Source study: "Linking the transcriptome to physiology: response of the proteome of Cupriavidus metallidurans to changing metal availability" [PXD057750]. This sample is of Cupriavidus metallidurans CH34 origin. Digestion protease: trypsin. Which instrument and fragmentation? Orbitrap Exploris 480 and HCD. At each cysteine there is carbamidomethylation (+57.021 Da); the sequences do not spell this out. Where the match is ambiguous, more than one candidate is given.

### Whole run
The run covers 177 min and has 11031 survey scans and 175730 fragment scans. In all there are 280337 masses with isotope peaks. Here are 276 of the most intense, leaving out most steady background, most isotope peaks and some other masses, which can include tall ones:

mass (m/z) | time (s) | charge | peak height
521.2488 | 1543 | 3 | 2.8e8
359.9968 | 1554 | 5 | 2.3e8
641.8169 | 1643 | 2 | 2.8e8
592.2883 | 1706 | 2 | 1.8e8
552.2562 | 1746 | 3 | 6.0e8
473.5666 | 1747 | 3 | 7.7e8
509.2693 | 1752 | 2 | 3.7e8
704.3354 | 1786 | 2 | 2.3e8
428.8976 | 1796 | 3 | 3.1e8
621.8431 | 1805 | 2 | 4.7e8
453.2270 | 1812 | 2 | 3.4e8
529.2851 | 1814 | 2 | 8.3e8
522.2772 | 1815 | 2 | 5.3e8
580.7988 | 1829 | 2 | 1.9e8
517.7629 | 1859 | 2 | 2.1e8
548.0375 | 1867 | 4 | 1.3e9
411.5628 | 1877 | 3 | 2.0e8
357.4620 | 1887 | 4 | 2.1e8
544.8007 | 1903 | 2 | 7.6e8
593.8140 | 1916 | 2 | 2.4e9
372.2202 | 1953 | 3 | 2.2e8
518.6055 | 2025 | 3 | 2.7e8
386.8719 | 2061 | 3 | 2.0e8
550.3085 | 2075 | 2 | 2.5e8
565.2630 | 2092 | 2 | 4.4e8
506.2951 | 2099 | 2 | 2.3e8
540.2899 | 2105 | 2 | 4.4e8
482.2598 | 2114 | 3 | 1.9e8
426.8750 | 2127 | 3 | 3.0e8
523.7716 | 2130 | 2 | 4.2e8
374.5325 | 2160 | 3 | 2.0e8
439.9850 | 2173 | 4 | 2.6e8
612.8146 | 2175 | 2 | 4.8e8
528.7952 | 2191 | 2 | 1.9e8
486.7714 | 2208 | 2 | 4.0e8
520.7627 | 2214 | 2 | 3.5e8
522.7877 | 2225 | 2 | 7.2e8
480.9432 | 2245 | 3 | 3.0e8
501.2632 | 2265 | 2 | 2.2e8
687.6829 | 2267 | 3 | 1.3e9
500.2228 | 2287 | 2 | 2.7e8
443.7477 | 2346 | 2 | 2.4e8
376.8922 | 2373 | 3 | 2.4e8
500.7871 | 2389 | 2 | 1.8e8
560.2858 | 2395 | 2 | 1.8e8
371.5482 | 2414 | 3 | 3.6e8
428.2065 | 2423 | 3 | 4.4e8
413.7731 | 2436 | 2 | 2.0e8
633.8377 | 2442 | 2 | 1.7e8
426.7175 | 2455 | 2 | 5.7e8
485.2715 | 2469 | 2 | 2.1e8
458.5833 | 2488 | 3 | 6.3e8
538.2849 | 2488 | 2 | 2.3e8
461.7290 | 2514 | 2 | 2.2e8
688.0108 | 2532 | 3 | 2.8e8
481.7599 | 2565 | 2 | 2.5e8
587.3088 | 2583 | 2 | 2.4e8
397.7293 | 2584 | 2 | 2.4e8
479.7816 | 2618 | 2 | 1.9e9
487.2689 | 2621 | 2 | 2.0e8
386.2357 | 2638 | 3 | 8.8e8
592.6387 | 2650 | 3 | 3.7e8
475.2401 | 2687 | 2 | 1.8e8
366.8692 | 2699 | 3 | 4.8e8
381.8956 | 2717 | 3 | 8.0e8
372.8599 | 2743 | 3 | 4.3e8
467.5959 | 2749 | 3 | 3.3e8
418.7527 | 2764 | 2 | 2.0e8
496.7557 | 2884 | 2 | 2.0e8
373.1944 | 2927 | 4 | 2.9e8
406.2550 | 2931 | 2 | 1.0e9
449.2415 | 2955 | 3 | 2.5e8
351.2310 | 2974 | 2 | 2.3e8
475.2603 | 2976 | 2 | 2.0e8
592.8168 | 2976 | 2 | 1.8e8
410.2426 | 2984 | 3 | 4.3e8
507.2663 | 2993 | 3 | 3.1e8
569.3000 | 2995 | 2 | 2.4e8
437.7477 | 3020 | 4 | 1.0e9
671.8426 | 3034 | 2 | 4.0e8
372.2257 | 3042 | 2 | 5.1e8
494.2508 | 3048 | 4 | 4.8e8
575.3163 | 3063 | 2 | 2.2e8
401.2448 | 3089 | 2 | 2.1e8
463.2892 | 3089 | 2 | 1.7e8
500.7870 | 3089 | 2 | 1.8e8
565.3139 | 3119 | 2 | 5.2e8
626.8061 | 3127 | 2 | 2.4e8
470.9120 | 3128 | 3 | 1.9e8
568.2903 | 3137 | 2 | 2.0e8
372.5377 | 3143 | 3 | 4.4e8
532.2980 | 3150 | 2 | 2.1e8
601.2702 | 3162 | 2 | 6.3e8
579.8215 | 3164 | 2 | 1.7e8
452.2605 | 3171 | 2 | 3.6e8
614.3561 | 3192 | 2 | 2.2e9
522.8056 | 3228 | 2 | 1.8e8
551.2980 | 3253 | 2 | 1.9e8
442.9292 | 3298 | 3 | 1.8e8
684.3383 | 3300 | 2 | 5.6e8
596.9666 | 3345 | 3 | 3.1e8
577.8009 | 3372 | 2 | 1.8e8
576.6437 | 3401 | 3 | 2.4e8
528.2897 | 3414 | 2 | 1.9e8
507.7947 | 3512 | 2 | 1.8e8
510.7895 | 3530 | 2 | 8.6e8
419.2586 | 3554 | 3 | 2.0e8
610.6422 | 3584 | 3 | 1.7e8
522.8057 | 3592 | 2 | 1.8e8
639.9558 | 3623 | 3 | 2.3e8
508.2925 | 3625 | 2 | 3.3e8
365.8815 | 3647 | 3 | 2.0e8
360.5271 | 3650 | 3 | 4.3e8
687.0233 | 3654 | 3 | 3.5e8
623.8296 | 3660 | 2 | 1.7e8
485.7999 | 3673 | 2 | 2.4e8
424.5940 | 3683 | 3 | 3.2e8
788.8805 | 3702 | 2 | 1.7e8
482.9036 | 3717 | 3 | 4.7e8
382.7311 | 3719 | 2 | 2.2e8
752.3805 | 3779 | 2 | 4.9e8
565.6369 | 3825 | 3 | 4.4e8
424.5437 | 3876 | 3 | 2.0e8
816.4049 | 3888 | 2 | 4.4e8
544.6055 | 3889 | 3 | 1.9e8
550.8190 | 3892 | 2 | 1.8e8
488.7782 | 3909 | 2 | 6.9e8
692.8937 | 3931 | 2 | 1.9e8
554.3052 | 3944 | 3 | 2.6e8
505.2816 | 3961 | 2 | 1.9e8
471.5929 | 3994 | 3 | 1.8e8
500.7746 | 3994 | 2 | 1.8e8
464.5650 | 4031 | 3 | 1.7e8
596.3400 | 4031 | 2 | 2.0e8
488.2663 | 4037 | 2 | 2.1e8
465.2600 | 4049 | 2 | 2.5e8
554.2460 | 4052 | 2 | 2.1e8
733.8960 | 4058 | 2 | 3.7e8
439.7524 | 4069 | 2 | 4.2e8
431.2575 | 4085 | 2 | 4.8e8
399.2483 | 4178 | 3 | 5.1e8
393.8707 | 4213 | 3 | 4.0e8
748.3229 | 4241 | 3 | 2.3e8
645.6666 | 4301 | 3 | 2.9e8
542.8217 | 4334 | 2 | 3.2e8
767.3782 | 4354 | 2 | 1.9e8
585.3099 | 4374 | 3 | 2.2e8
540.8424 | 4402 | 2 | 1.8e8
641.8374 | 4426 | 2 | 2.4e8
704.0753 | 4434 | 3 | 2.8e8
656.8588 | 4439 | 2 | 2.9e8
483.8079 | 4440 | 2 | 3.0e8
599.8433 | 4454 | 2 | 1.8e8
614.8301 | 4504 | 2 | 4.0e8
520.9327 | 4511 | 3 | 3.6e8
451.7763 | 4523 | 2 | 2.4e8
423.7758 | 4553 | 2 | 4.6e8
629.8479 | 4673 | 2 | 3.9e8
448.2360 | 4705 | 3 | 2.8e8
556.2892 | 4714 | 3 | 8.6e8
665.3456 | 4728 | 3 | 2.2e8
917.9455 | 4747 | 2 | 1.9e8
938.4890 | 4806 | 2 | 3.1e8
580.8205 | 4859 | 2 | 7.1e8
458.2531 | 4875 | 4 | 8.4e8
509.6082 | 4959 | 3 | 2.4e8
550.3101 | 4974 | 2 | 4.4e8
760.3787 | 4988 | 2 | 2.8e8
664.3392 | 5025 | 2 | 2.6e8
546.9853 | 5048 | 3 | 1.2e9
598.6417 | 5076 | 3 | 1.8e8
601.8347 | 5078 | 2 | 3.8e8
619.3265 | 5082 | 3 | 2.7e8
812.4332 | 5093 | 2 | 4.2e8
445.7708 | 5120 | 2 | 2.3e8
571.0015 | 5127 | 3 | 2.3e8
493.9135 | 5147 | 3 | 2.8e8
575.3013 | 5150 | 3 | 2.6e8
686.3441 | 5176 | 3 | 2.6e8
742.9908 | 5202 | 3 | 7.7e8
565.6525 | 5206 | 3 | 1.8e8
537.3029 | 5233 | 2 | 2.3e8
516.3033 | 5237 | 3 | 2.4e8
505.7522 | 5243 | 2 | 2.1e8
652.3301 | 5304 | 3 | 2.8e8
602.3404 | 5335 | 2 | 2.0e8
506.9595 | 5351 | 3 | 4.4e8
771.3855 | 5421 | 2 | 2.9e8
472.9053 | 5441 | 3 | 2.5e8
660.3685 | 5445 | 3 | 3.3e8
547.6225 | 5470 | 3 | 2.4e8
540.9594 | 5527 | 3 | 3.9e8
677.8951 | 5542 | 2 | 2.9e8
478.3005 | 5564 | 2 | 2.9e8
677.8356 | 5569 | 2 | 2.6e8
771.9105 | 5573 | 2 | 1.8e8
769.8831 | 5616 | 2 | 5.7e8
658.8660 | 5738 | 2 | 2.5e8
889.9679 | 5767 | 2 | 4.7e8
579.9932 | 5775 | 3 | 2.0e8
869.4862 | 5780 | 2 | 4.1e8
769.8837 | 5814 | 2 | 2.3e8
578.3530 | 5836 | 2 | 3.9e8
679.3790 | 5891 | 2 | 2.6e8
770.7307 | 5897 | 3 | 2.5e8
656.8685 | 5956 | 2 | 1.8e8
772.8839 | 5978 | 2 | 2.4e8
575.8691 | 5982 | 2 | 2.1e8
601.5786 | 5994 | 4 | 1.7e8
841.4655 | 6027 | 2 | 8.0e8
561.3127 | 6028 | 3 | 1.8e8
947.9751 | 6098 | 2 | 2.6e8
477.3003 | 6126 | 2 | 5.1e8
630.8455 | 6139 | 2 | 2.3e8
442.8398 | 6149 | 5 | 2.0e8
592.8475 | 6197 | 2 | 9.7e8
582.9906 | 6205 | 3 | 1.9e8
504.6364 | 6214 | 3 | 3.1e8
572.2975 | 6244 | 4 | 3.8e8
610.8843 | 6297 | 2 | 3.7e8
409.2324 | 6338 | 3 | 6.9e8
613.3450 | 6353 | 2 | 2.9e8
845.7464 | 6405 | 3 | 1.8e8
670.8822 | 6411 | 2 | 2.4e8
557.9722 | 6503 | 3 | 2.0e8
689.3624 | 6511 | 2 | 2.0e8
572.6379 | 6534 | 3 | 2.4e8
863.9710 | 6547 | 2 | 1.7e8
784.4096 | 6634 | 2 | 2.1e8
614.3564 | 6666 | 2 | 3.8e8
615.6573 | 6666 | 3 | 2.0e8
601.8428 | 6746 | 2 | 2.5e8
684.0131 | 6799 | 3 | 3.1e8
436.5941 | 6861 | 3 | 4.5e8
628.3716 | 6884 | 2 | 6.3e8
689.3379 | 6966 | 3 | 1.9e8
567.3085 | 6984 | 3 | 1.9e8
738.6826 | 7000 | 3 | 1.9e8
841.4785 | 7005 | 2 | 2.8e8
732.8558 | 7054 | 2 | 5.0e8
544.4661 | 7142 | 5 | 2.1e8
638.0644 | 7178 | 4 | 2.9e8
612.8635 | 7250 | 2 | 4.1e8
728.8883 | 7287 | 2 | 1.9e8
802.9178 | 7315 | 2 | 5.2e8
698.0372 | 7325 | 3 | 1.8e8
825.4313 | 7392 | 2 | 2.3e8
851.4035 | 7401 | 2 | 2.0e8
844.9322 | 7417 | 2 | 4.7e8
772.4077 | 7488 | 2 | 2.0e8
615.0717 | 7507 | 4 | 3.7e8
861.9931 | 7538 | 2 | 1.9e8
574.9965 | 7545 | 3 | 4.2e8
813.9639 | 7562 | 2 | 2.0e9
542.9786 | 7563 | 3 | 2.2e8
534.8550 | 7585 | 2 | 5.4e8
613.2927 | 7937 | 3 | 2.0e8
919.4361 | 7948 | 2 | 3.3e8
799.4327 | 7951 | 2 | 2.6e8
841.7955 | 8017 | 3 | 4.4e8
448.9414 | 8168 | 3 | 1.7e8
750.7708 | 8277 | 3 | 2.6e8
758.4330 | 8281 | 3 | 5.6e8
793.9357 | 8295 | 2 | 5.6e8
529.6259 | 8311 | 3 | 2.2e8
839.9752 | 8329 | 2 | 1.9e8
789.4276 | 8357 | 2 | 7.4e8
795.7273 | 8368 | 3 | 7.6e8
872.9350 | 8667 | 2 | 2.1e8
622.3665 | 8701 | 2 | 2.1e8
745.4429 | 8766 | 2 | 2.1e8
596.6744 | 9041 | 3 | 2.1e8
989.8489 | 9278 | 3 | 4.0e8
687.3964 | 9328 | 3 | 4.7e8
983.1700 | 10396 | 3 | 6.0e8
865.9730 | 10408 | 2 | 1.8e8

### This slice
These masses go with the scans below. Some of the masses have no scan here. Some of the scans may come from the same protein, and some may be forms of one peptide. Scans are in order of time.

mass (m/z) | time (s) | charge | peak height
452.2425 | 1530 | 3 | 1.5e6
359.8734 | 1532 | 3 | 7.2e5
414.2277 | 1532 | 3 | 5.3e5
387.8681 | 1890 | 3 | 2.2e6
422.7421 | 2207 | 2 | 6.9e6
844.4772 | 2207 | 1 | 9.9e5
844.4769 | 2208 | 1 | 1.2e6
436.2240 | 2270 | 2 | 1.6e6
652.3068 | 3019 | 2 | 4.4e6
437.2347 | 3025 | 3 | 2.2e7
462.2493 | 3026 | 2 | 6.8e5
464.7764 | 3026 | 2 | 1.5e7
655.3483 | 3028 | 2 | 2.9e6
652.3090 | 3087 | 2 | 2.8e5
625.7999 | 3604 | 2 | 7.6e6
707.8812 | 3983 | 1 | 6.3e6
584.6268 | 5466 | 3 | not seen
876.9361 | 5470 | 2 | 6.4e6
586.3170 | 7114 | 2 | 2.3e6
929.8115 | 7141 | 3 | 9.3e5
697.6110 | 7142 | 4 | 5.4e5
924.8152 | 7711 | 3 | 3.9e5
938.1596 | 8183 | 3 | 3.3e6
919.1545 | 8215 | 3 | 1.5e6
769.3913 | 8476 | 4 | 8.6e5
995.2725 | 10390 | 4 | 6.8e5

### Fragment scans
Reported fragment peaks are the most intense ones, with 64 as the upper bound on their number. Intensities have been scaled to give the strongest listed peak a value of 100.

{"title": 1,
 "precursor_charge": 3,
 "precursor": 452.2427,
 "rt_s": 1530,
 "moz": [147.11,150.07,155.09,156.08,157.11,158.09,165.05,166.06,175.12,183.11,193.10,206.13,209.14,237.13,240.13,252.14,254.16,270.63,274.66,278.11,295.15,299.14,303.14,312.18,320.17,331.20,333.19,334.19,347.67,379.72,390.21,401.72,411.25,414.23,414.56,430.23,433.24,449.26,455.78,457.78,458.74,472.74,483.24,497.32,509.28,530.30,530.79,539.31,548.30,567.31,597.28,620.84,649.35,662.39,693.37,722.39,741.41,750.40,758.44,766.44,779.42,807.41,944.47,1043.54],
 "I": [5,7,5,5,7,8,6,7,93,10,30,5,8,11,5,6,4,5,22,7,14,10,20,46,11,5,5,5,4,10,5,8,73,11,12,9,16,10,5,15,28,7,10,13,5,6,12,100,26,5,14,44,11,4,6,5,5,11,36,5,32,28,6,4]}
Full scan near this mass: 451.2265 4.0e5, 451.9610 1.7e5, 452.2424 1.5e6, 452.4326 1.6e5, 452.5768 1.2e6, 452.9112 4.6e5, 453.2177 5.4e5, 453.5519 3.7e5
Match: GGYYRPLHVHR (very strong, 99%)
Source protein: Isoquinoline 1-oxidoreductase subunit beta (iorB, Q1LQU5)
Peak annotations: y8^2+ 539.31, y1 175.12, y3 411.25, y2 312.18, y9^2+ 620.84, y6 758.44, a7 779.42, b7 807.41, y4 548.30, y4^2+ 274.66, y7^2+ 457.78, b5 597.28, y2-NH3 295.15, y8-NH3^2+ 530.79, y9^3+ 13C 414.56, y10^2+ 649.35, y9^3+ 414.23, internal-HV 237.13, internal-YR 320.17, internal-YYR 483.24, y6^2+ 379.72, y7-NH3^2+ 449.26, b5^2+ 299.14, y1-NH3 158.09, internal-HV-CO 209.14, b8^2+ 472.74, b3 278.11, y1-H2O 157.11, b8 944.47, y3^2+ 206.13, y5^2+ 331.20, y6-NH3 741.41, b9 1043.54, internal-RP 254.16, b6^2+ 347.67

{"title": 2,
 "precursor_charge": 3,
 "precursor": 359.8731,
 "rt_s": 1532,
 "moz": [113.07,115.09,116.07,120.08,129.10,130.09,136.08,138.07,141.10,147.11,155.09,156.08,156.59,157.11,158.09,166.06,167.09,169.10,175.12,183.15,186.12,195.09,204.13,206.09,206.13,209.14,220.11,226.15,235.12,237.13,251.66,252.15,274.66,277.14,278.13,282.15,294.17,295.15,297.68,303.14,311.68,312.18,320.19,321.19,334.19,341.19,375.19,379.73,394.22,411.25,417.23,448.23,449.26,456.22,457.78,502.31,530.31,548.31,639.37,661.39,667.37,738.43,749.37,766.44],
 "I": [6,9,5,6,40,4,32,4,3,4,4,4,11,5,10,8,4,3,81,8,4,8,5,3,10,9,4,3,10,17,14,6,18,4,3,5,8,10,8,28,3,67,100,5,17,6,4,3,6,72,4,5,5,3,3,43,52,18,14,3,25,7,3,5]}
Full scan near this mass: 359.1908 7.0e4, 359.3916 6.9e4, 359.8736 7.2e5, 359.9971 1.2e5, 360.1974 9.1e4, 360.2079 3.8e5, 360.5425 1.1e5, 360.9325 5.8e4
Compared with scan 1, the neutral mass is about 277.11 Da lighter. Recurring here: scan 1's y1, y2, y3, y3^2+, y4, y4^2+, y6^2+ and y7^2+. Shifted by that mass, divided by the ion's charge: that scan's b7 to 530.31 (b4 here), b8 to 667.37 (b5 here), b8^2+ to 334.19 (b5^2+ here), b9 to 766.44 (b6 here).
Match: YRPLHVHR (very strong, 99%)
Source protein: Isoquinoline 1-oxidoreductase subunit beta (iorB, Q1LQU5)
Peak annotations: y1 175.12, y3 411.25, y2 312.18, b4 530.31, a4 502.31, imm. Y 136.08, b2-NH3 303.14, b5 667.37, y4^2+ 274.66, y4 548.31, internal-HV 237.13, b5^2+ 334.19, a5 639.37, y2^2+ 156.59, y2-NH3 295.15, y3^2+ 206.13, y1-NH3 158.09, internal-HV-CO 209.14, y2-H2O 294.17, y3-NH3 394.22, b6 766.44, y1-H2O 157.11, y7-NH3^2+ 449.26, b3 417.23, y6^2+ 379.73, y5 661.39, y7^2+ 457.78

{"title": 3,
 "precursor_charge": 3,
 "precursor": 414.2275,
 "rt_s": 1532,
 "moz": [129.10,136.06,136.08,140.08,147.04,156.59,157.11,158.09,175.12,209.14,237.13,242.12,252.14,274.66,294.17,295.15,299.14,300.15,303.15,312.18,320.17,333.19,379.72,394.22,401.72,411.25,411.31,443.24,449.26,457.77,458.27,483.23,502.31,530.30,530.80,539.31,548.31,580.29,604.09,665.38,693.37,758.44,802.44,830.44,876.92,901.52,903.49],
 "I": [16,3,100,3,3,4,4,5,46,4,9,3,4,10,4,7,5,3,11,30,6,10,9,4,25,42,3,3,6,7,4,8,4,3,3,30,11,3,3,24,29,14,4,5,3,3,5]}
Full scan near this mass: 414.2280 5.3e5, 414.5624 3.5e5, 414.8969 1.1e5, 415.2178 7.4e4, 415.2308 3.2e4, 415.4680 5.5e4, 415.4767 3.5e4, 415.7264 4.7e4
Against scan 1, the neutral mass is about 114.05 Da lighter. Recurring here: scan 1's y2, y3, y4, y4^2+, y6, y6^2+, y7^2+ and y8^2+. Moved by the same mass, divided by the ion's charge: scan 1's b5 to 483.23 (b3 here), b5^2+ to 242.12 (b3^2+ here), b7 to 693.37 (b5 here), b8 to 830.44 (b6 here).
Match: YYRPLHVHR (very strong, 99%)
Source protein: Isoquinoline 1-oxidoreductase subunit beta (iorB, Q1LQU5)
Peak annotations: imm. Y 136.08, y1 175.12, y3 411.25, y8^2+ 539.31, y2 312.18, b5 693.37, a5 665.38, y6 758.44, y4 548.31, y4^2+ 274.66, internal-HV 237.13, y6^2+ 379.72, b3 483.23, y7^2+ 457.77, y2-NH3 295.15, y7-NH3^2+ 449.26, internal-YR 320.17, y1-NH3 158.09, a2 299.14, b6 830.44, internal-HV-CO 209.14, y3-NH3 394.22, y2-H2O 294.17, y1-H2O 157.11, y2^2+ 156.59, y8-NH3^2+ 530.80, b4 580.29, internal-YRPL 530.30, b3^2+ 242.12

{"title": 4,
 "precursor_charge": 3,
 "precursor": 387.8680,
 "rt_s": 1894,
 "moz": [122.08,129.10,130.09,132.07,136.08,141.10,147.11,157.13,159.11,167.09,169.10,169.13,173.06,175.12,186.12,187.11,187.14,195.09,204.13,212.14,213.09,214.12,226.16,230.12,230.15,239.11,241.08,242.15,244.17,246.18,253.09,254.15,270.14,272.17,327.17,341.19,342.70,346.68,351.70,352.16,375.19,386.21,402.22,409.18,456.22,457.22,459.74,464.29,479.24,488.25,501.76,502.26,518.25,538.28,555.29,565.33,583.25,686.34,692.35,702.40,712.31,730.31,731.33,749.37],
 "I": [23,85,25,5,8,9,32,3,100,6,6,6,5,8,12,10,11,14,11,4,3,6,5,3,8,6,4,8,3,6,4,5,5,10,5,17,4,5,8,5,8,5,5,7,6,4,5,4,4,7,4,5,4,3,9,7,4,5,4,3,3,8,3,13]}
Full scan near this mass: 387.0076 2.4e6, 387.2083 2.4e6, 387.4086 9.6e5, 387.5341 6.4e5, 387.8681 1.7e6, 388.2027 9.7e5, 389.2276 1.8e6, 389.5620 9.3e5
Match: SVGN(deam)THTAFVK (very strong, 99%)
Source protein: Isoquinoline 1-oxidoreductase subunit beta (iorB, Q1LQU5)
Peak annotations: a2 159.11, y1-H2O 129.10, y1 147.11, y1-NH3 130.09, b2 187.11, y6^2+ 351.70, y5 565.33, y9^2+ 488.25, b2-H2O 169.10, y2 246.18, y7^2+ 402.22, y8^2+ 459.74, y6-H2O^2+ 342.70, internal-HTAF 457.22, y9-H2O^2+ 479.24, y4 464.29, y6 702.40

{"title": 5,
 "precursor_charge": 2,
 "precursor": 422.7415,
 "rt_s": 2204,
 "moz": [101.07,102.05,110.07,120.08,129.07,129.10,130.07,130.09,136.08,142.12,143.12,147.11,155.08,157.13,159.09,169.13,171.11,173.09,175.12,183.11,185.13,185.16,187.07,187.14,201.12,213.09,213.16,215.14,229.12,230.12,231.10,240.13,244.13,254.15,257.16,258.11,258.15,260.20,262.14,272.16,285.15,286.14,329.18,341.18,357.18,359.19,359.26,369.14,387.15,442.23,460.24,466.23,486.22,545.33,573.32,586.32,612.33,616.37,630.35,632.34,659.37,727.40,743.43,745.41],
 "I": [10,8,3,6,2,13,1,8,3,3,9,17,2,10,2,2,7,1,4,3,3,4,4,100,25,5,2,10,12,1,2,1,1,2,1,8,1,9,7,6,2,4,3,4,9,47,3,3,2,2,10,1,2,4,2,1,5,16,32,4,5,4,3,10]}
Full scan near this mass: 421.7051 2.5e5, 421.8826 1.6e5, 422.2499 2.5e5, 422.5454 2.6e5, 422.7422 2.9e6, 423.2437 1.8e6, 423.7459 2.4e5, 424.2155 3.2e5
Match: TLGLTPDK (very strong, 99%)
Source protein: Isoquinoline 1-oxidoreductase subunit beta (iorB, Q1LQU5)
Peak annotations: a2 187.14, y3 359.19, y6 630.35, y1 147.11, y1-H2O 129.10, y4 460.24, b2 215.14, internal-LG-CO 143.12, y1-NH3 130.09, internal-LG 171.11, y2 262.14, b3 272.16, internal-PD 213.09, y6-H2O 612.33, y3-H2O 341.18, y7 743.43, y5 573.32, y4-H2O 442.23, b3-H2O 254.15, y2-H2O 244.13

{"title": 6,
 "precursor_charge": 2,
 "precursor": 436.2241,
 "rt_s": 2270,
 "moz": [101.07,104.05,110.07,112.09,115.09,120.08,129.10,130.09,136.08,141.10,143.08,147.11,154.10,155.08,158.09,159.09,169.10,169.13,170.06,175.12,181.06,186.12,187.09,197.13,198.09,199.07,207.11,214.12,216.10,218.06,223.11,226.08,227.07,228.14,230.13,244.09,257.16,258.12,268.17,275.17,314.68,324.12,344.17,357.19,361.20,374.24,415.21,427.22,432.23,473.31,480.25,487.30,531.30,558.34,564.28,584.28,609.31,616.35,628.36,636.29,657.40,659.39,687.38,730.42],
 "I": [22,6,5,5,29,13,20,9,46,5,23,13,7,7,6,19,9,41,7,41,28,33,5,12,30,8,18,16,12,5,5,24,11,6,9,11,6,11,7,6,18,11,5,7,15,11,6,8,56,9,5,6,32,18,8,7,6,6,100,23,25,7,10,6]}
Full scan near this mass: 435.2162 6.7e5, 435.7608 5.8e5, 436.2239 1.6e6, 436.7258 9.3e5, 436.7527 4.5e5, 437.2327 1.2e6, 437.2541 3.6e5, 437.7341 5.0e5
Match: QDPVAWR (very strong, 99%)
Source protein: Isoquinoline 1-oxidoreductase subunit beta (iorB, Q1LQU5)
Peak annotations: y5 628.36, y3 432.23, y1 175.12, y4 531.30, b2-H2O 226.08, a1 101.07, imm. W 159.09, y5^2+ 314.68, y2 361.20, a2 216.10, b2-NH3 227.07, b2 244.09, b3-NH3 324.12, p-H2O^2+ 427.22, internal-PVA 268.17, internal-VAW 357.19, y1-NH3 158.09, y3-NH3 415.21, y2-NH3 344.17, imm. R-NH3 112.09

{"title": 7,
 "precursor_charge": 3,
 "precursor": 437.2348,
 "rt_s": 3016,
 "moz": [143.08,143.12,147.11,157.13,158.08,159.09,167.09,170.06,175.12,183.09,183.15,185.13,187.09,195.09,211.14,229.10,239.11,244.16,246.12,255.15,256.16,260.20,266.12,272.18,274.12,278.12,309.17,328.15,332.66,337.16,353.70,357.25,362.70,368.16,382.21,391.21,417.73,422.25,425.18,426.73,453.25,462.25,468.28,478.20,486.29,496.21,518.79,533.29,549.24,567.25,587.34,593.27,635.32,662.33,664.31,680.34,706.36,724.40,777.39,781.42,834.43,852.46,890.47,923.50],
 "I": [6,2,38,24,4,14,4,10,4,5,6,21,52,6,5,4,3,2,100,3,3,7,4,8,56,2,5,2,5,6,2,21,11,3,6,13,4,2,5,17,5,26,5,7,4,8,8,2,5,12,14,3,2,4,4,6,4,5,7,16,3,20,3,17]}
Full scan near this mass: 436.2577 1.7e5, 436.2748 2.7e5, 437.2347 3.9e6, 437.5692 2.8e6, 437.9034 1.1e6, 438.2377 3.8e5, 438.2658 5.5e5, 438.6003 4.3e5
Match: SWIAAGHTEPLK (very strong, 99%)
Source protein: Isoquinoline 1-oxidoreductase subunit beta (iorB, Q1LQU5)
Peak annotations: a2 246.12, b2 274.12, y1 147.11, y9^2+ 462.25, internal-IA-CO 157.13, y3 357.25, internal-IA 185.13, y8 852.46, y8^2+ 426.73, y9 923.50, y7 781.42, y5 587.34, imm. W 159.09, y7^2+ 391.21, y6^2+ 362.70, y10^2+ 518.79, y2 260.20, y7-H2O^2+ 382.21, internal-PL-CO 183.15, internal-AAGH 337.16, internal-AA 143.08, internal-GH 195.09, internal-PL 211.14, y9-H2O^2+ 453.25, internal-GHTE 425.18, y6 724.40, y4-H2O 468.28, y4 486.29, internal-AGH 266.12, y8-H2O^2+ 417.73, internal-GH-CO 167.09, internal-HTE 368.16, internal-IAA 256.16, internal-HT 239.11, y6-H2O^2+ 353.70, internal-TEP 328.15

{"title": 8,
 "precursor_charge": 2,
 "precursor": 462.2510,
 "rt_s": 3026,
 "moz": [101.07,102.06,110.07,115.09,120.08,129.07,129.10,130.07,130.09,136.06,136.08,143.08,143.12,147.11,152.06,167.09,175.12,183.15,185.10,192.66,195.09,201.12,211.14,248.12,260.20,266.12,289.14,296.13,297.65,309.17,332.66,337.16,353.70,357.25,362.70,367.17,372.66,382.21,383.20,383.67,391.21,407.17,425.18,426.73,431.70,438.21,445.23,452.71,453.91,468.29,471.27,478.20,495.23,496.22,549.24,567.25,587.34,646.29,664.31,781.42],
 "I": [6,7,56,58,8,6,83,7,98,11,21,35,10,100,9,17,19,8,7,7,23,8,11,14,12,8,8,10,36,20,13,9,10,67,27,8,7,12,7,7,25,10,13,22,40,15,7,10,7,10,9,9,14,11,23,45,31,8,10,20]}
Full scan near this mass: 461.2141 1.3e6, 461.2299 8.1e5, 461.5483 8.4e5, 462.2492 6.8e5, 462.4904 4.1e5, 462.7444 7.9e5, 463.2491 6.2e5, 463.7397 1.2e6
Relative to scan 7, this peptide measures about 386.20 Da lighter. The two peak together, so the shorter may have broken off the longer in the ion source. Shared peaks include scan 7's y1, y2, y3, y5, y6^2+, y7, y7^2+ and y8^2+.
Match: AAGHTEPLK (very strong, 99%)
Source protein: Isoquinoline 1-oxidoreductase subunit beta (iorB, Q1LQU5)
Peak annotations: y1 147.11, y1-NH3 130.09, y1-H2O 129.10, y3 357.25, a2 115.09, imm. H 110.07, b6 567.25, b2 143.08, y5 587.34, y6^2+ 362.70, y7^2+ 391.21, b6-H2O 549.24, internal-GH 195.09, y8^2+ 426.73, y7 781.42, a4 309.17, internal-GH-CO 167.09, b5 438.21, internal-GHTE 425.18, b7^2+ 332.66, y7-H2O^2+ 382.21, y2 260.20, internal-PL 211.14, internal-GHT 296.13, b7 664.31, y4-H2O 468.29, y6-H2O^2+ 353.70, b4 337.16, b7-H2O 646.29, internal-AGH 266.12, internal-AGHT 367.17, internal-PL-CO 183.15, imm. E 102.06, internal-AG-CO 101.07, internal-AG 129.07

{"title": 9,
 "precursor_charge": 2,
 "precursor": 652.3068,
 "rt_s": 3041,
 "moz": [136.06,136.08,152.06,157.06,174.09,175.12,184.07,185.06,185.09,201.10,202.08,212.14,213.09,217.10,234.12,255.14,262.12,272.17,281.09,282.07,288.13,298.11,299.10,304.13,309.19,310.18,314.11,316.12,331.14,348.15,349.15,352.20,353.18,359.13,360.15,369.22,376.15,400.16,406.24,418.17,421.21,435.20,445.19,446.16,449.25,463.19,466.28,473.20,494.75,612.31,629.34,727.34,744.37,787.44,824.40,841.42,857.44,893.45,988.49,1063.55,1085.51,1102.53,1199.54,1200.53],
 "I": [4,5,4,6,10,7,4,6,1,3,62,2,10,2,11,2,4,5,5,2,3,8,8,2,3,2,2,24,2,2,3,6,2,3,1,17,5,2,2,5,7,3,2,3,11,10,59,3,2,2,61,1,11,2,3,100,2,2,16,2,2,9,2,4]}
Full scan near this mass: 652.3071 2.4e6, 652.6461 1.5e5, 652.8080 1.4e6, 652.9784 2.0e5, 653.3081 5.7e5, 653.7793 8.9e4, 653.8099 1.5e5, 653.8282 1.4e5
Match: NSNFPDYPPPR (very strong, 99%)
Source protein: Isoquinoline 1-oxidoreductase subunit beta (iorB, Q1LQU5)
Peak annotations: y7 841.42, b2 202.08, y5 629.34, y4 466.28, b3 316.12, y3 369.22, y8 988.49, y4-NH3 449.25, y6 744.37, internal-NF-CO 234.12, b4 463.19, a2 174.09, internal-PD 213.09, y9 1102.53, b3-H2O 298.11, b3-NH3 299.10, y1 175.12, y7^2+ 421.21, b2-NH3 185.06, y3-NH3 352.20, internal-PDY 376.15, y2 272.17, imm. Y 136.08, b2-H2O 184.07, internal-NF 262.12, b4-NH3 446.16, a4 435.20, y7-NH3 824.40, internal-SNF 349.15, internal-PDYP 473.20, a3 288.13, internal-SNF-H2O 331.14, y5-NH3 612.31, y9-NH3 1085.51, y8^2+ 494.75, y2-NH3 255.14, y6-NH3 727.34, internal-PD-CO 185.09, internal-FPD 360.15

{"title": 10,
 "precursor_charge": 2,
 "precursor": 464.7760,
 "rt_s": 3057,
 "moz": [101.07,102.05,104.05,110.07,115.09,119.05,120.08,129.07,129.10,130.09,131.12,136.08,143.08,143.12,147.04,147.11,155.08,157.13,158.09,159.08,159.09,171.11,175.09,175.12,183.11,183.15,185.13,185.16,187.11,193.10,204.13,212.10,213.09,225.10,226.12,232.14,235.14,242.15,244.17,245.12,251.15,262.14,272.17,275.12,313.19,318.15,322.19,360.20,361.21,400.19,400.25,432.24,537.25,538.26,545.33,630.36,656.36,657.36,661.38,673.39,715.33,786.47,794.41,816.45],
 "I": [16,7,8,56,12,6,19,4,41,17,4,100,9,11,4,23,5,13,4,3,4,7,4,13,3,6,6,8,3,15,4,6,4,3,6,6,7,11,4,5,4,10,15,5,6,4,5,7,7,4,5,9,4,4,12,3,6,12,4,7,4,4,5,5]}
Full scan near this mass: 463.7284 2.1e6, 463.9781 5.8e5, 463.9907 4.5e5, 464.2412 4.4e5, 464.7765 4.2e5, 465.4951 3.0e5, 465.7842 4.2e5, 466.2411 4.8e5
Match: AALQLAVDK (very strong, 99%)
Source protein: Isoquinoline 1-oxidoreductase subunit beta (iorB, Q1LQU5)
Peak annotations: y1-H2O 129.10, y1 147.11, y1-NH3 130.09, imm. Q 101.07, a2 115.09, y5 545.33, y2 262.14, y4 432.24, b2 143.08, y3 361.21, y6 673.39, y6-NH3 656.36, y7 786.47

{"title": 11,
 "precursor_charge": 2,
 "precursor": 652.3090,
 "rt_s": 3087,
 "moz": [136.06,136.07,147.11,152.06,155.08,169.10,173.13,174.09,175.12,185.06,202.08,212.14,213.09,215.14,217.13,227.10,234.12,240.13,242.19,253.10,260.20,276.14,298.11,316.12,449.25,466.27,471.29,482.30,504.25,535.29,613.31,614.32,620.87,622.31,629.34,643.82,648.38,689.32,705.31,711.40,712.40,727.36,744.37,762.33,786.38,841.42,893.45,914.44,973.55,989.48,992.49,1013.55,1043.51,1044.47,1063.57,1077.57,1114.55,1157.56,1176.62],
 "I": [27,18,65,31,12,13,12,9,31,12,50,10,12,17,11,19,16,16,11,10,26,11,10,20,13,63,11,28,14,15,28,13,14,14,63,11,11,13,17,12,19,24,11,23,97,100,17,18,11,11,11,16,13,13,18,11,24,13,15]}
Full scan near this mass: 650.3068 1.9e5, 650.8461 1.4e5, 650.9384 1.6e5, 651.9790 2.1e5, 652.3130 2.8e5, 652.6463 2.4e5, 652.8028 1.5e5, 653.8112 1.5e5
The same precursor as scan 9. Shared peaks include scan 9's b2, b3, y1, y4, y5, y6 and y7.
Match: NSNFPDYPPPR (very strong, 99%)
Source protein: Isoquinoline 1-oxidoreductase subunit beta (iorB, Q1LQU5)
Peak annotations: y7 841.42, y4 466.27, y5 629.34, b2 202.08, y1 175.12, b3 316.12, imm. Y 136.07, y4-NH3 449.25, b2-NH3 185.06, y6 744.37, a2 174.09
Likely co-fragmented peptide: M(ox)KLDPELAEKPYYSTR [z=3] - b2 276.14, b4 504.25, y6 786.38, b9 1043.51, y9 1114.55

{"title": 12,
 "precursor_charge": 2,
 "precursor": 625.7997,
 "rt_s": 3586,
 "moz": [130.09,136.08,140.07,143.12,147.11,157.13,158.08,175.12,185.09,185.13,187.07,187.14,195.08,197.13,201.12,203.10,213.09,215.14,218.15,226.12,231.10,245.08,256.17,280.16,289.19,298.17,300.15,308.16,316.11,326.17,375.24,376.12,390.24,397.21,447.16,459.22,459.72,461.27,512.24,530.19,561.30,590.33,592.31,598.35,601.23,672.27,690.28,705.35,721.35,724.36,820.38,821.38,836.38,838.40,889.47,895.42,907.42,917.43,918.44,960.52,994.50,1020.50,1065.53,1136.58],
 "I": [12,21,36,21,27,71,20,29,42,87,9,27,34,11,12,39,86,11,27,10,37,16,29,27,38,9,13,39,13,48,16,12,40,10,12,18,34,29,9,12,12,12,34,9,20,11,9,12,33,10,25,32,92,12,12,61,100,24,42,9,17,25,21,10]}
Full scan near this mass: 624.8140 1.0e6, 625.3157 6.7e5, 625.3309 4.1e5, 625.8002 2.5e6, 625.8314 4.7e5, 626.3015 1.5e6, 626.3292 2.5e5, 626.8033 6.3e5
Match: ETLADEMATAAK (very strong, 99%)
Source protein: Isoquinoline 1-oxidoreductase subunit beta (iorB, Q1LQU5)
Peak annotations: y9 907.42, y8 836.38, b2-H2O 213.09, b3-H2O 326.17, y4 390.24, a2 203.10, y3 289.19, b2 231.10, y6 592.31, y7 721.35, y5 461.27, y2 218.15, y1 147.11, internal-TL-CO 187.14, y10 1020.50, internal-DE 245.08, internal-LAD 300.15, internal-ADE 316.11, internal-DEM 376.12, internal-ADEM 447.16, y1-NH3 130.09, y2-NH3 201.12, internal-TL 215.14, internal-TL-H2O 197.13, b4-H2O 397.21, b5-H2O 512.24, internal-AD 187.07
Likely co-fragmented peptide: IAAVGNYADLSR [z=2] - y1 175.12, b2 185.13, b3 256.17, y3 375.24, y5 561.30, y6 724.36, y7 838.40, y8 895.42, y9 994.50, y10 1065.53, y11 1136.58

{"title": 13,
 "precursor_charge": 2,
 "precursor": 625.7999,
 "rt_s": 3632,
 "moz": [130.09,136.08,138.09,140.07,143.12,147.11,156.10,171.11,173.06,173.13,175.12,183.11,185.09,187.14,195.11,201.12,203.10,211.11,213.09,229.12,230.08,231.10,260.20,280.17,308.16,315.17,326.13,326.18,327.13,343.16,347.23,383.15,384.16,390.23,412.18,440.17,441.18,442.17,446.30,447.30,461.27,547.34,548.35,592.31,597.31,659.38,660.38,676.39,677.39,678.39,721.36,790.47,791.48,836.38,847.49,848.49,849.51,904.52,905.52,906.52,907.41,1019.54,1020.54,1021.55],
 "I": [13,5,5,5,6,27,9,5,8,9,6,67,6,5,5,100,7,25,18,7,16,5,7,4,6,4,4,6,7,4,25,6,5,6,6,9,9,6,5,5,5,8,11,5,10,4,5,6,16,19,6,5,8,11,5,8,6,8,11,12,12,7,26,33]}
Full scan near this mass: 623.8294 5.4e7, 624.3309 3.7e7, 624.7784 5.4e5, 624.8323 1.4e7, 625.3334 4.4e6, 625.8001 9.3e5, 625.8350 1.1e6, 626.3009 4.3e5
The same precursor as scan 12. Shared peaks include scan 12's b2, y1, y4, y5, y6, y7 and y8.
Match: ETLADEMATAAK (very strong, 99%)
Source protein: Isoquinoline 1-oxidoreductase subunit beta (iorB, Q1LQU5)
Peak annotations: y2-NH3 201.12, y1 147.11, b2-H2O 213.09, y1-NH3 130.09, y8 836.38, a2 203.10, y7 721.36, y4 390.23, b3-H2O 326.18, b2 231.10, y6 592.31, y5 461.27, internal-ATAA 315.17

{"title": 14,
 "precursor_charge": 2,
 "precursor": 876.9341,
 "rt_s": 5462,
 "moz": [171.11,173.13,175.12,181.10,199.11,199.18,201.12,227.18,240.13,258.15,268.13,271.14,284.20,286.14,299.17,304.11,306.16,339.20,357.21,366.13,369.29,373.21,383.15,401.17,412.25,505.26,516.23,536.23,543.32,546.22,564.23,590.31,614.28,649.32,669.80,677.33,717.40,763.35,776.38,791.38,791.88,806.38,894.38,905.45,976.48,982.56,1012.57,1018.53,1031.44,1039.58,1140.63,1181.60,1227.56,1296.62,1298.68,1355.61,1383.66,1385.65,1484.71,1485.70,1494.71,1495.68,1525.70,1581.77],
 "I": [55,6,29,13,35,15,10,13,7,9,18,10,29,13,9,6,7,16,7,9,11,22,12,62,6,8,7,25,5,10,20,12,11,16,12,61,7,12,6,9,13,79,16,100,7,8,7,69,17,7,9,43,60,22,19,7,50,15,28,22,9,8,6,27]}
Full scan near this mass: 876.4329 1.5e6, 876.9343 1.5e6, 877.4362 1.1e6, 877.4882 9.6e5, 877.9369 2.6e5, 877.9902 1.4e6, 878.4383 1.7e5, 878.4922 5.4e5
Match: AVPTSDYLVESANVMR selected as M+1 (very strong, 99%)
Source protein: Isoquinoline 1-oxidoreductase subunit beta (iorB, Q1LQU5)
Peak annotations: y8 905.45, y7 806.38, y9 1018.53, internal-PTSD 401.17, y6 677.33, b2 171.11, y12 1383.66, y10 1181.60, internal-PT 199.11, y1 175.12, y13 1484.71, y14 1581.77, y11 1296.62, internal-PTSDY 564.23, internal-PTS-H2O 268.13, internal-PT-H2O 181.10, internal-PTS 286.14, y14^2+ 13C 791.88, y5 590.31, y14^2+ 791.38, internal-SDY 366.13, y2 306.16, internal-TSD 304.11

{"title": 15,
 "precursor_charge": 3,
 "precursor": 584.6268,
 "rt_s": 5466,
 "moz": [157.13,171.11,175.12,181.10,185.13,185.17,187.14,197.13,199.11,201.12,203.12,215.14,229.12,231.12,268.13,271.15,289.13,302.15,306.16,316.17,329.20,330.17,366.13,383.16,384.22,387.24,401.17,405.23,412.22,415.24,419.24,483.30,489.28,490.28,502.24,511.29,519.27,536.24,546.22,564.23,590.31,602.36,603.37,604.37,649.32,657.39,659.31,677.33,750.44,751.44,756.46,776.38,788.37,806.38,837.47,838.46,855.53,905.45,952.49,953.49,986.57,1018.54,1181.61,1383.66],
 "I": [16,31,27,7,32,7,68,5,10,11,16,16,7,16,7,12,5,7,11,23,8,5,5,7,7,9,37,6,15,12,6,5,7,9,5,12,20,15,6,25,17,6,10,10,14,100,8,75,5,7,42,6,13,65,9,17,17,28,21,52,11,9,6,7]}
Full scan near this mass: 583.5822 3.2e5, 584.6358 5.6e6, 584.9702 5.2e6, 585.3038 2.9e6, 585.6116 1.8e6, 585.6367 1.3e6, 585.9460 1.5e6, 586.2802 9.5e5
Match: AVPTSDYLVESANVMR (very strong, 99%)
Source protein: Isoquinoline 1-oxidoreductase subunit beta (iorB, Q1LQU5)
Peak annotations: y7 806.38, internal-PTSD 401.17, b2 171.11, y8 905.45, y1 175.12, internal-PTSDY 564.23, y4 519.27, y5 590.31, y7-H2O 788.37, y2 306.16, y9 1018.54, y12 1383.66, y3 405.23, internal-SDY 366.13, y2-NH3 289.13, y4-NH3 502.24

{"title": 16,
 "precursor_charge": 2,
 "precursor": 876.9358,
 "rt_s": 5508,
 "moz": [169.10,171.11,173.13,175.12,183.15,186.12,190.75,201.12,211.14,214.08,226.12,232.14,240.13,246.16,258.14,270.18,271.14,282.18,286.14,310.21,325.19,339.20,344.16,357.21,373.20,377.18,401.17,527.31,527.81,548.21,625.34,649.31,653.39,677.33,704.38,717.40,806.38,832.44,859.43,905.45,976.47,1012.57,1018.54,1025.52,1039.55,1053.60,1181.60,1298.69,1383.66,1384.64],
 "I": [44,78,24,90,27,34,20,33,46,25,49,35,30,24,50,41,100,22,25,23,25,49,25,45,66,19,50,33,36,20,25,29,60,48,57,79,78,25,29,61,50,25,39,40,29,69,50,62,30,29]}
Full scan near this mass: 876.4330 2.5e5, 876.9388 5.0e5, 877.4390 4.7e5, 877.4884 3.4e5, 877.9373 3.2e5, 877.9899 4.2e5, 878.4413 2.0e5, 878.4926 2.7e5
Match: AVPTSDYLVESANVMR selected as M+1 (very strong, 99%)
Source protein: Isoquinoline 1-oxidoreductase subunit beta (iorB, Q1LQU5)
Peak annotations: y1 175.12, b2 171.11, y7 806.38, y8 905.45, internal-PTSD 401.17, y10 1181.60, y9 1018.54, y12 1383.66, internal-PTS 286.14

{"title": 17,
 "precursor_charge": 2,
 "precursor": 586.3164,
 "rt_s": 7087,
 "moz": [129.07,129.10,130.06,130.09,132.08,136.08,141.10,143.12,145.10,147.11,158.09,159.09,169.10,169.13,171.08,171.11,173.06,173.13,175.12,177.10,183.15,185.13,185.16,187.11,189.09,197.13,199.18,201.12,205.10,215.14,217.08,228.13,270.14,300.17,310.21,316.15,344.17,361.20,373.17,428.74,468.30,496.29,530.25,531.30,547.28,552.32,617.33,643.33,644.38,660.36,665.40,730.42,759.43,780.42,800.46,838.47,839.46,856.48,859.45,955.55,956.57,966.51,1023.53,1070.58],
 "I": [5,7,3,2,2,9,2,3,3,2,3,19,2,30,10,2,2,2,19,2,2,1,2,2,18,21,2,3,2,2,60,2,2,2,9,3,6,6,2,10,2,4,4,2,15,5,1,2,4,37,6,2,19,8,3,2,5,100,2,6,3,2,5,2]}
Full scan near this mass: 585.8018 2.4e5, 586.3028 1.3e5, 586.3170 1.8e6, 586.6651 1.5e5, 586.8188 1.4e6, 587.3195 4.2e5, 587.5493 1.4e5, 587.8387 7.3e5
Match: TDVPVLWWR (very strong, 99%)
Source protein: Isoquinoline 1-oxidoreductase subunit beta (iorB, Q1LQU5)
Peak annotations: y6 856.48, b2 217.08, y4 660.36, internal-VP-CO 169.13, internal-VP 197.13, imm. W 159.09, y1 175.12, y5 759.43, a2 189.09, y3 547.28, y6^2+ 428.74, internal-PVL 310.21, y2 361.20, y7 955.55, y2-NH3 344.17, y6-NH3 839.46, internal-PVLW 496.29, y3-NH3 530.25, b3 316.15, y1-NH3 158.09, internal-LW 300.17, y4-NH3 643.33, internal-WW 373.17, y8 1070.58

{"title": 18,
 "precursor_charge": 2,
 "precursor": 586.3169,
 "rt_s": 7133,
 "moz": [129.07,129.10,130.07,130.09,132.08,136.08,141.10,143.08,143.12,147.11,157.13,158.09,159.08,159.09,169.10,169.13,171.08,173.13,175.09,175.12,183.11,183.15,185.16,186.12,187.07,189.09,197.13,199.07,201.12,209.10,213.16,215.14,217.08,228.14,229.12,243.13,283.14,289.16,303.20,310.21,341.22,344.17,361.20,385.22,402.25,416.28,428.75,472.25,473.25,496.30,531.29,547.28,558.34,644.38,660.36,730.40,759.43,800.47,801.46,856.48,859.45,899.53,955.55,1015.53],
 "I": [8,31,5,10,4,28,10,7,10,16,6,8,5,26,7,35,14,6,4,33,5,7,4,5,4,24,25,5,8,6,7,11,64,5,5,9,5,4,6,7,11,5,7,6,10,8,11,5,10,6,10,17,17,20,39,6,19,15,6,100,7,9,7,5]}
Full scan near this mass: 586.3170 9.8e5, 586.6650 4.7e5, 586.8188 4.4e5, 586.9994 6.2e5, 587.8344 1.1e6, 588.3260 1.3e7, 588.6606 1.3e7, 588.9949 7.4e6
Same precursor as scan 17. The peaks in common include that scan's y1, y2, y3, y4, y5, y6, y6^2+ and y7.
Match: TDVPVLWWR (very strong, 99%)
Source protein: Isoquinoline 1-oxidoreductase subunit beta (iorB, Q1LQU5)
Peak annotations: y6 856.48, b2 217.08, y4 660.36, internal-VP-CO 169.13, y1 175.12, imm. W 159.09, internal-VP 197.13, a2 189.09, y5 759.43, y3 547.28, y6^2+ 428.75, y1-NH3 158.09, internal-VL 213.16, internal-PVL 310.21, y7 955.55, y2 361.20, b2-H2O 199.07, y2-NH3 344.17, internal-VL-CO 185.16
Likely co-fragmented peptide: KDYPLIEVGVLELNR [z=3] - y2 289.16, y3 402.25, y4 531.29, b7 859.45, y8 899.53

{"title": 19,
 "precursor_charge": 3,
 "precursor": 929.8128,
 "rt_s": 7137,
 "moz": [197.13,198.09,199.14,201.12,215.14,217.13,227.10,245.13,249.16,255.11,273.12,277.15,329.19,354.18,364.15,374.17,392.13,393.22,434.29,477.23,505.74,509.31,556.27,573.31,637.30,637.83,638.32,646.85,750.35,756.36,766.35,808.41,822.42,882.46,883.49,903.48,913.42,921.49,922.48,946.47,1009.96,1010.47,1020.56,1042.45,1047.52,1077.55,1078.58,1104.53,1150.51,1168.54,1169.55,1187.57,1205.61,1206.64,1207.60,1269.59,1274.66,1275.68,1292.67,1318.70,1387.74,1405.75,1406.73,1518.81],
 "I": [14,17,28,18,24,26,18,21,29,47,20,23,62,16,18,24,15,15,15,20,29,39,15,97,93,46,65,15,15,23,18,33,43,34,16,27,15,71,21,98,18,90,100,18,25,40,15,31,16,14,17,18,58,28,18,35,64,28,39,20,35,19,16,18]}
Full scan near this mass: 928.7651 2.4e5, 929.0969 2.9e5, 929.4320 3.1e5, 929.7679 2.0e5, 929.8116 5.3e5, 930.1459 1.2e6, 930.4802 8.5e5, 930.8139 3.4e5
Match: VVGWQHTIVGQSIITGTPFEPM(ox)M(ox)VK (very strong, 99%)
Source protein: Isoquinoline 1-oxidoreductase subunit beta (iorB, Q1LQU5)
Peak annotations: b9 1020.56, y8-CH4SO 946.47, y5-CH4SO 573.31, y5 637.30, y8 1010.47, b8 921.49, b12-NH3^2+ 638.32, b12-H2O 1274.66, internal-GQS-H2O 255.11, b12-H2O^2+ 637.83, b12 1292.67, b13-H2O 1387.74, y11 1269.59, b7 808.41, y10-CH4SO 1104.53, y8^2+ 505.74, b2 199.14, b8-H2O 903.48, internal-PF-CO 217.13, y9-CH4SO 1047.52, internal-TI 215.14, internal-PFE 374.17, internal-PF 245.13, internal-GQS 273.12, b13 1405.75, internal-SI 201.12, y6 766.35, internal-EP 227.10, y10 13C 1169.55, b6^2+ 354.18, y10-H2O 1150.51, y9^2+ 556.27, y3 393.22, b12^2+ 646.85, y7 913.42, internal-PM(ox)M(ox) 392.13, y10 1168.54, internal-TI-H2O 197.13

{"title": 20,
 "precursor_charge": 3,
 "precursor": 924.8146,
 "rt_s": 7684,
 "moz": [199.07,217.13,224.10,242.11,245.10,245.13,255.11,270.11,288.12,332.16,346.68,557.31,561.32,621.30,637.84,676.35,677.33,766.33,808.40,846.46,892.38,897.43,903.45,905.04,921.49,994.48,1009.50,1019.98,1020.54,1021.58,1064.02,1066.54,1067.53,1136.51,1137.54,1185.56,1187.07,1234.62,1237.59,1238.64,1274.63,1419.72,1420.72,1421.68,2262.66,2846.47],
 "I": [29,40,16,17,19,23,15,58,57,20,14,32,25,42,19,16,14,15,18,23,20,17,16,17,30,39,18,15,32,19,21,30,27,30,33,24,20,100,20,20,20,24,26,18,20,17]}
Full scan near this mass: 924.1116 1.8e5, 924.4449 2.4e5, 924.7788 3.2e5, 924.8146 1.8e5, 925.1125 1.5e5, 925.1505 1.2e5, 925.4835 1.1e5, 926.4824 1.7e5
Match: VVGWQHTIVGQSIITGTPFEPMM(ox)VK selected as M+1 (weak, 50%); VVGWQHTIVGQSIITGTPFEPM(ox)MVK selected as M+1 (weak, 40%)
The site of the modification is ambiguous.
Source protein: Isoquinoline 1-oxidoreductase subunit beta (iorB, Q1LQU5)
Peak annotations under the best match: y5 621.30, y8 994.48, y5-CH4SO 557.31, b9 1020.54, b8 921.49, b20-NH3^2+ 1067.53, b12-H2O 1274.63, b12-H2O^2+ 637.84, b7 808.40, y7 897.43

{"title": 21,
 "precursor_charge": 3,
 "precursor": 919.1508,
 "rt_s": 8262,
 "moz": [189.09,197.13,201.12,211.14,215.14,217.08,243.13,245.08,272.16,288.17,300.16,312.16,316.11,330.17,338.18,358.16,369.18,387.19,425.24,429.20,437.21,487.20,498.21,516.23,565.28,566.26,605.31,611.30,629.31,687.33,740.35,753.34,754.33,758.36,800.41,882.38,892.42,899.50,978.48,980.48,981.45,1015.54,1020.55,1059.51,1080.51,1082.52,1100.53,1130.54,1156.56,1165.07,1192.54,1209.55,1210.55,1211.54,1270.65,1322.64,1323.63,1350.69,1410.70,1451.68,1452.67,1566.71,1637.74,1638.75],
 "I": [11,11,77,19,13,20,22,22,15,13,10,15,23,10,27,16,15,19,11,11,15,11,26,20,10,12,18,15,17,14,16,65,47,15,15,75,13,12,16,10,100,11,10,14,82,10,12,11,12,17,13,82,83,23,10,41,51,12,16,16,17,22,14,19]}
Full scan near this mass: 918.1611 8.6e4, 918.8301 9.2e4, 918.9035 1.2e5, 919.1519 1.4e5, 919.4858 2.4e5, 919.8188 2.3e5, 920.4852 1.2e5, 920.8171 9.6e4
Against scan 19, the neutral mass is about 31.99 Da lighter. The peaks in common include scan 19's b9. Shifted by that mass: that scan's y5 to 605.31, y8 to 978.48.
Match: VVGWQHTIVGQSIITGTPFEPMMVK (weak, 60%)
Source protein: Isoquinoline 1-oxidoreductase subunit beta (iorB, Q1LQU5), if the peptide is right
Peak annotations: y5 605.31, y8 978.48, y12 1350.69, y23-NH3^2+ 1270.65, b9 1020.55

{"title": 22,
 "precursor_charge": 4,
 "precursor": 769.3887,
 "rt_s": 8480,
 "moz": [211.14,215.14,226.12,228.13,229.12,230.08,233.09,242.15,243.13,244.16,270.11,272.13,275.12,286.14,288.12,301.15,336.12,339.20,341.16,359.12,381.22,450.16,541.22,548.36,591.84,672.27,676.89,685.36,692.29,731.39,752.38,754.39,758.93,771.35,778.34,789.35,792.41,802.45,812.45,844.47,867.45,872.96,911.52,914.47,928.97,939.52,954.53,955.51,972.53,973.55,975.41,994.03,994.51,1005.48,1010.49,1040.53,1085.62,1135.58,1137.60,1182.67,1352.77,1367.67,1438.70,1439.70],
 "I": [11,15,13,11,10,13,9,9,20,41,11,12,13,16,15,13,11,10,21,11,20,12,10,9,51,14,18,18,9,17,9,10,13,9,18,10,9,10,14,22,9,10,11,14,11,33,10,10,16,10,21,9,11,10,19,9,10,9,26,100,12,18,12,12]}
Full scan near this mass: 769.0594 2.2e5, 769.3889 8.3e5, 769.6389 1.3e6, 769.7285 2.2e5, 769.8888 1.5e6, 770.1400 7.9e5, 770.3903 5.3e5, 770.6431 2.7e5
Match: N(deam)GVDATMVEGIIENDYGLPLQLNVHHPK (strong, 90%)
Source protein: Isoquinoline 1-oxidoreductase subunit beta (iorB, Q1LQU5)
Peak annotations: y10 1182.67, y10^2+ 591.84, y2 244.16, y7 844.47, b10 975.41, y3 381.22, internal-IE 243.13, y12^2+ 676.89, y6 731.39, y8 972.53, internal-VDA 286.14, internal-DAT 288.12, internal-IE-CO 215.14, b7-H2O 672.27, internal-ND 230.08, internal-HH 275.12, b3 272.13, internal-NDYG 450.16, y12 1352.77, internal-DAT-H2O 270.11, internal-LN 228.13, internal-END 359.12, internal-DYG 336.12, y16-NH3^2+ 928.97, internal-LP 211.14, b8 789.35, internal-PLQ 339.20, y15^2+ 872.96, b6-H2O 541.22, internal-VE 229.12, y8-NH3 955.51, y9 1085.62, internal-LQ 242.15, internal-TM 233.09, y17^2+ 994.03, b8-H2O 771.35

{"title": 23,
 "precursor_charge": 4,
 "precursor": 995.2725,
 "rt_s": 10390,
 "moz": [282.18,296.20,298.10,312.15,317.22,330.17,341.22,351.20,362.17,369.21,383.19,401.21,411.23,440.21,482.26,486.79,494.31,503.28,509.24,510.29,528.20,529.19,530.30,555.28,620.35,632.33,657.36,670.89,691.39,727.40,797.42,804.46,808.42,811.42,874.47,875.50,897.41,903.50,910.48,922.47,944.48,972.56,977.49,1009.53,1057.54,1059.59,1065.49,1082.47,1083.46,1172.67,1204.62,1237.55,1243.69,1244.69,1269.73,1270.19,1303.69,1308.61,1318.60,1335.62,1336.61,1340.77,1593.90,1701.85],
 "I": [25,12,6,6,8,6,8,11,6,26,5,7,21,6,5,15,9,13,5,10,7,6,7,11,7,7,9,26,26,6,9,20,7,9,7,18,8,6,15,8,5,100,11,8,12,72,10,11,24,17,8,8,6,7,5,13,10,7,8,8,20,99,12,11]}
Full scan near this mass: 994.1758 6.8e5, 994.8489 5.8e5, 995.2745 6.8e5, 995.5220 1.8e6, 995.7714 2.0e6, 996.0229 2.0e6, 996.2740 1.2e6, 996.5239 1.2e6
Match: ITDAPVVDVFFVPSNDNPTGLGEPGVPAISPAIANALFR (strong, 90%)
Source protein: Isoquinoline 1-oxidoreductase subunit beta (iorB, Q1LQU5)
Peak annotations: y9 972.56, y13 1340.77, y10 1059.59, y13^2+ 670.89, internal-PTGL 369.21, y6 691.39, internal-PAI 282.18, y7 804.46, y8 875.50, y11 1172.67, b9 910.48, y9^2+ 486.79, internal-PVV 296.20, b10 1057.54, y16 1593.90, internal-PTGLGE 555.28, internal-PGVP 351.20, internal-PVVDV 510.29, b12 1303.69, b8 811.42, internal-PVVDVF 657.36, b11 1204.62, b4 401.21, y5 620.35, y10^2+ 530.30, internal-PSNDN 528.20, internal-DVF 362.17, b3-H2O 312.15, b3 330.17, b4-H2O 383.19, internal-DVFF 509.24

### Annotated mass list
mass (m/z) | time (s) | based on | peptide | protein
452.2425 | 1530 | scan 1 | GGYYRPLHVHR | iorB
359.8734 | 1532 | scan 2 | YRPLHVHR | iorB
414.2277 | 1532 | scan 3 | YYRPLHVHR | iorB
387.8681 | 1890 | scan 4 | SVGN(deam)THTAFVK | iorB
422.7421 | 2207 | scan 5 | TLGLTPDK | iorB
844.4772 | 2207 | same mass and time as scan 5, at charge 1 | TLGLTPDK | iorB
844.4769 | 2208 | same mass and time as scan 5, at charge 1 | TLGLTPDK | iorB
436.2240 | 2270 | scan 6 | QDPVAWR | iorB
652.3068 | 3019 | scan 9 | NSNFPDYPPPR | iorB
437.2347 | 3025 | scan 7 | SWIAAGHTEPLK | iorB
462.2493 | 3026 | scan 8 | AAGHTEPLK | iorB
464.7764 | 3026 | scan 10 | AALQLAVDK | iorB
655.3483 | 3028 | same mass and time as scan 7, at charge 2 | SWIAAGHTEPLK | iorB
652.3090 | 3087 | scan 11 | NSNFPDYPPPR | iorB
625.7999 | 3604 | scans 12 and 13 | ETLADEMATAAK | iorB
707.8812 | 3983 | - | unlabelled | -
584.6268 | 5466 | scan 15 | AVPTSDYLVESANVMR | iorB
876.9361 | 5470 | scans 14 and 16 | AVPTSDYLVESANVMR selected as M+1 | iorB
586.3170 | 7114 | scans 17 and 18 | TDVPVLWWR | iorB
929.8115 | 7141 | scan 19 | VVGWQHTIVGQSIITGTPFEPM(ox)M(ox)VK | iorB
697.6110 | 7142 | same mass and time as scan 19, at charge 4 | VVGWQHTIVGQSIITGTPFEPM(ox)M(ox)VK | iorB
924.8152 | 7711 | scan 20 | VVGWQHTIVGQSIITGTPFEPMM(ox)VK selected as M+1 (site uncertain) | iorB
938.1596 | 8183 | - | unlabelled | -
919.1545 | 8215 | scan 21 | VVGWQHTIVGQSIITGTPFEPMMVK (uncertain) | iorB, if the peptide is right
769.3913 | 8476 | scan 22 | N(deam)GVDATMVEGIIENDYGLPLQLNVHHPK | iorB
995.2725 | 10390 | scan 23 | ITDAPVVDVFFVPSNDNPTGLGEPGVPAISPAIANALFR | iorB

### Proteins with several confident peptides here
- Scans 1, 2, 3, 4, 5, 6, 7, 8, 9, 10, 11, 12, 13, 14, 15, 16, 17, 18, 19, 20, 22 and 23: 16 peptides of Isoquinoline 1-oxidoreductase subunit beta (iorB, Q1LQU5). These scans cover residues 403-410, 426-453, 464-474, 485-576, 590-598 and 687-736 of its 750 residues. Scan 21 may belong here too.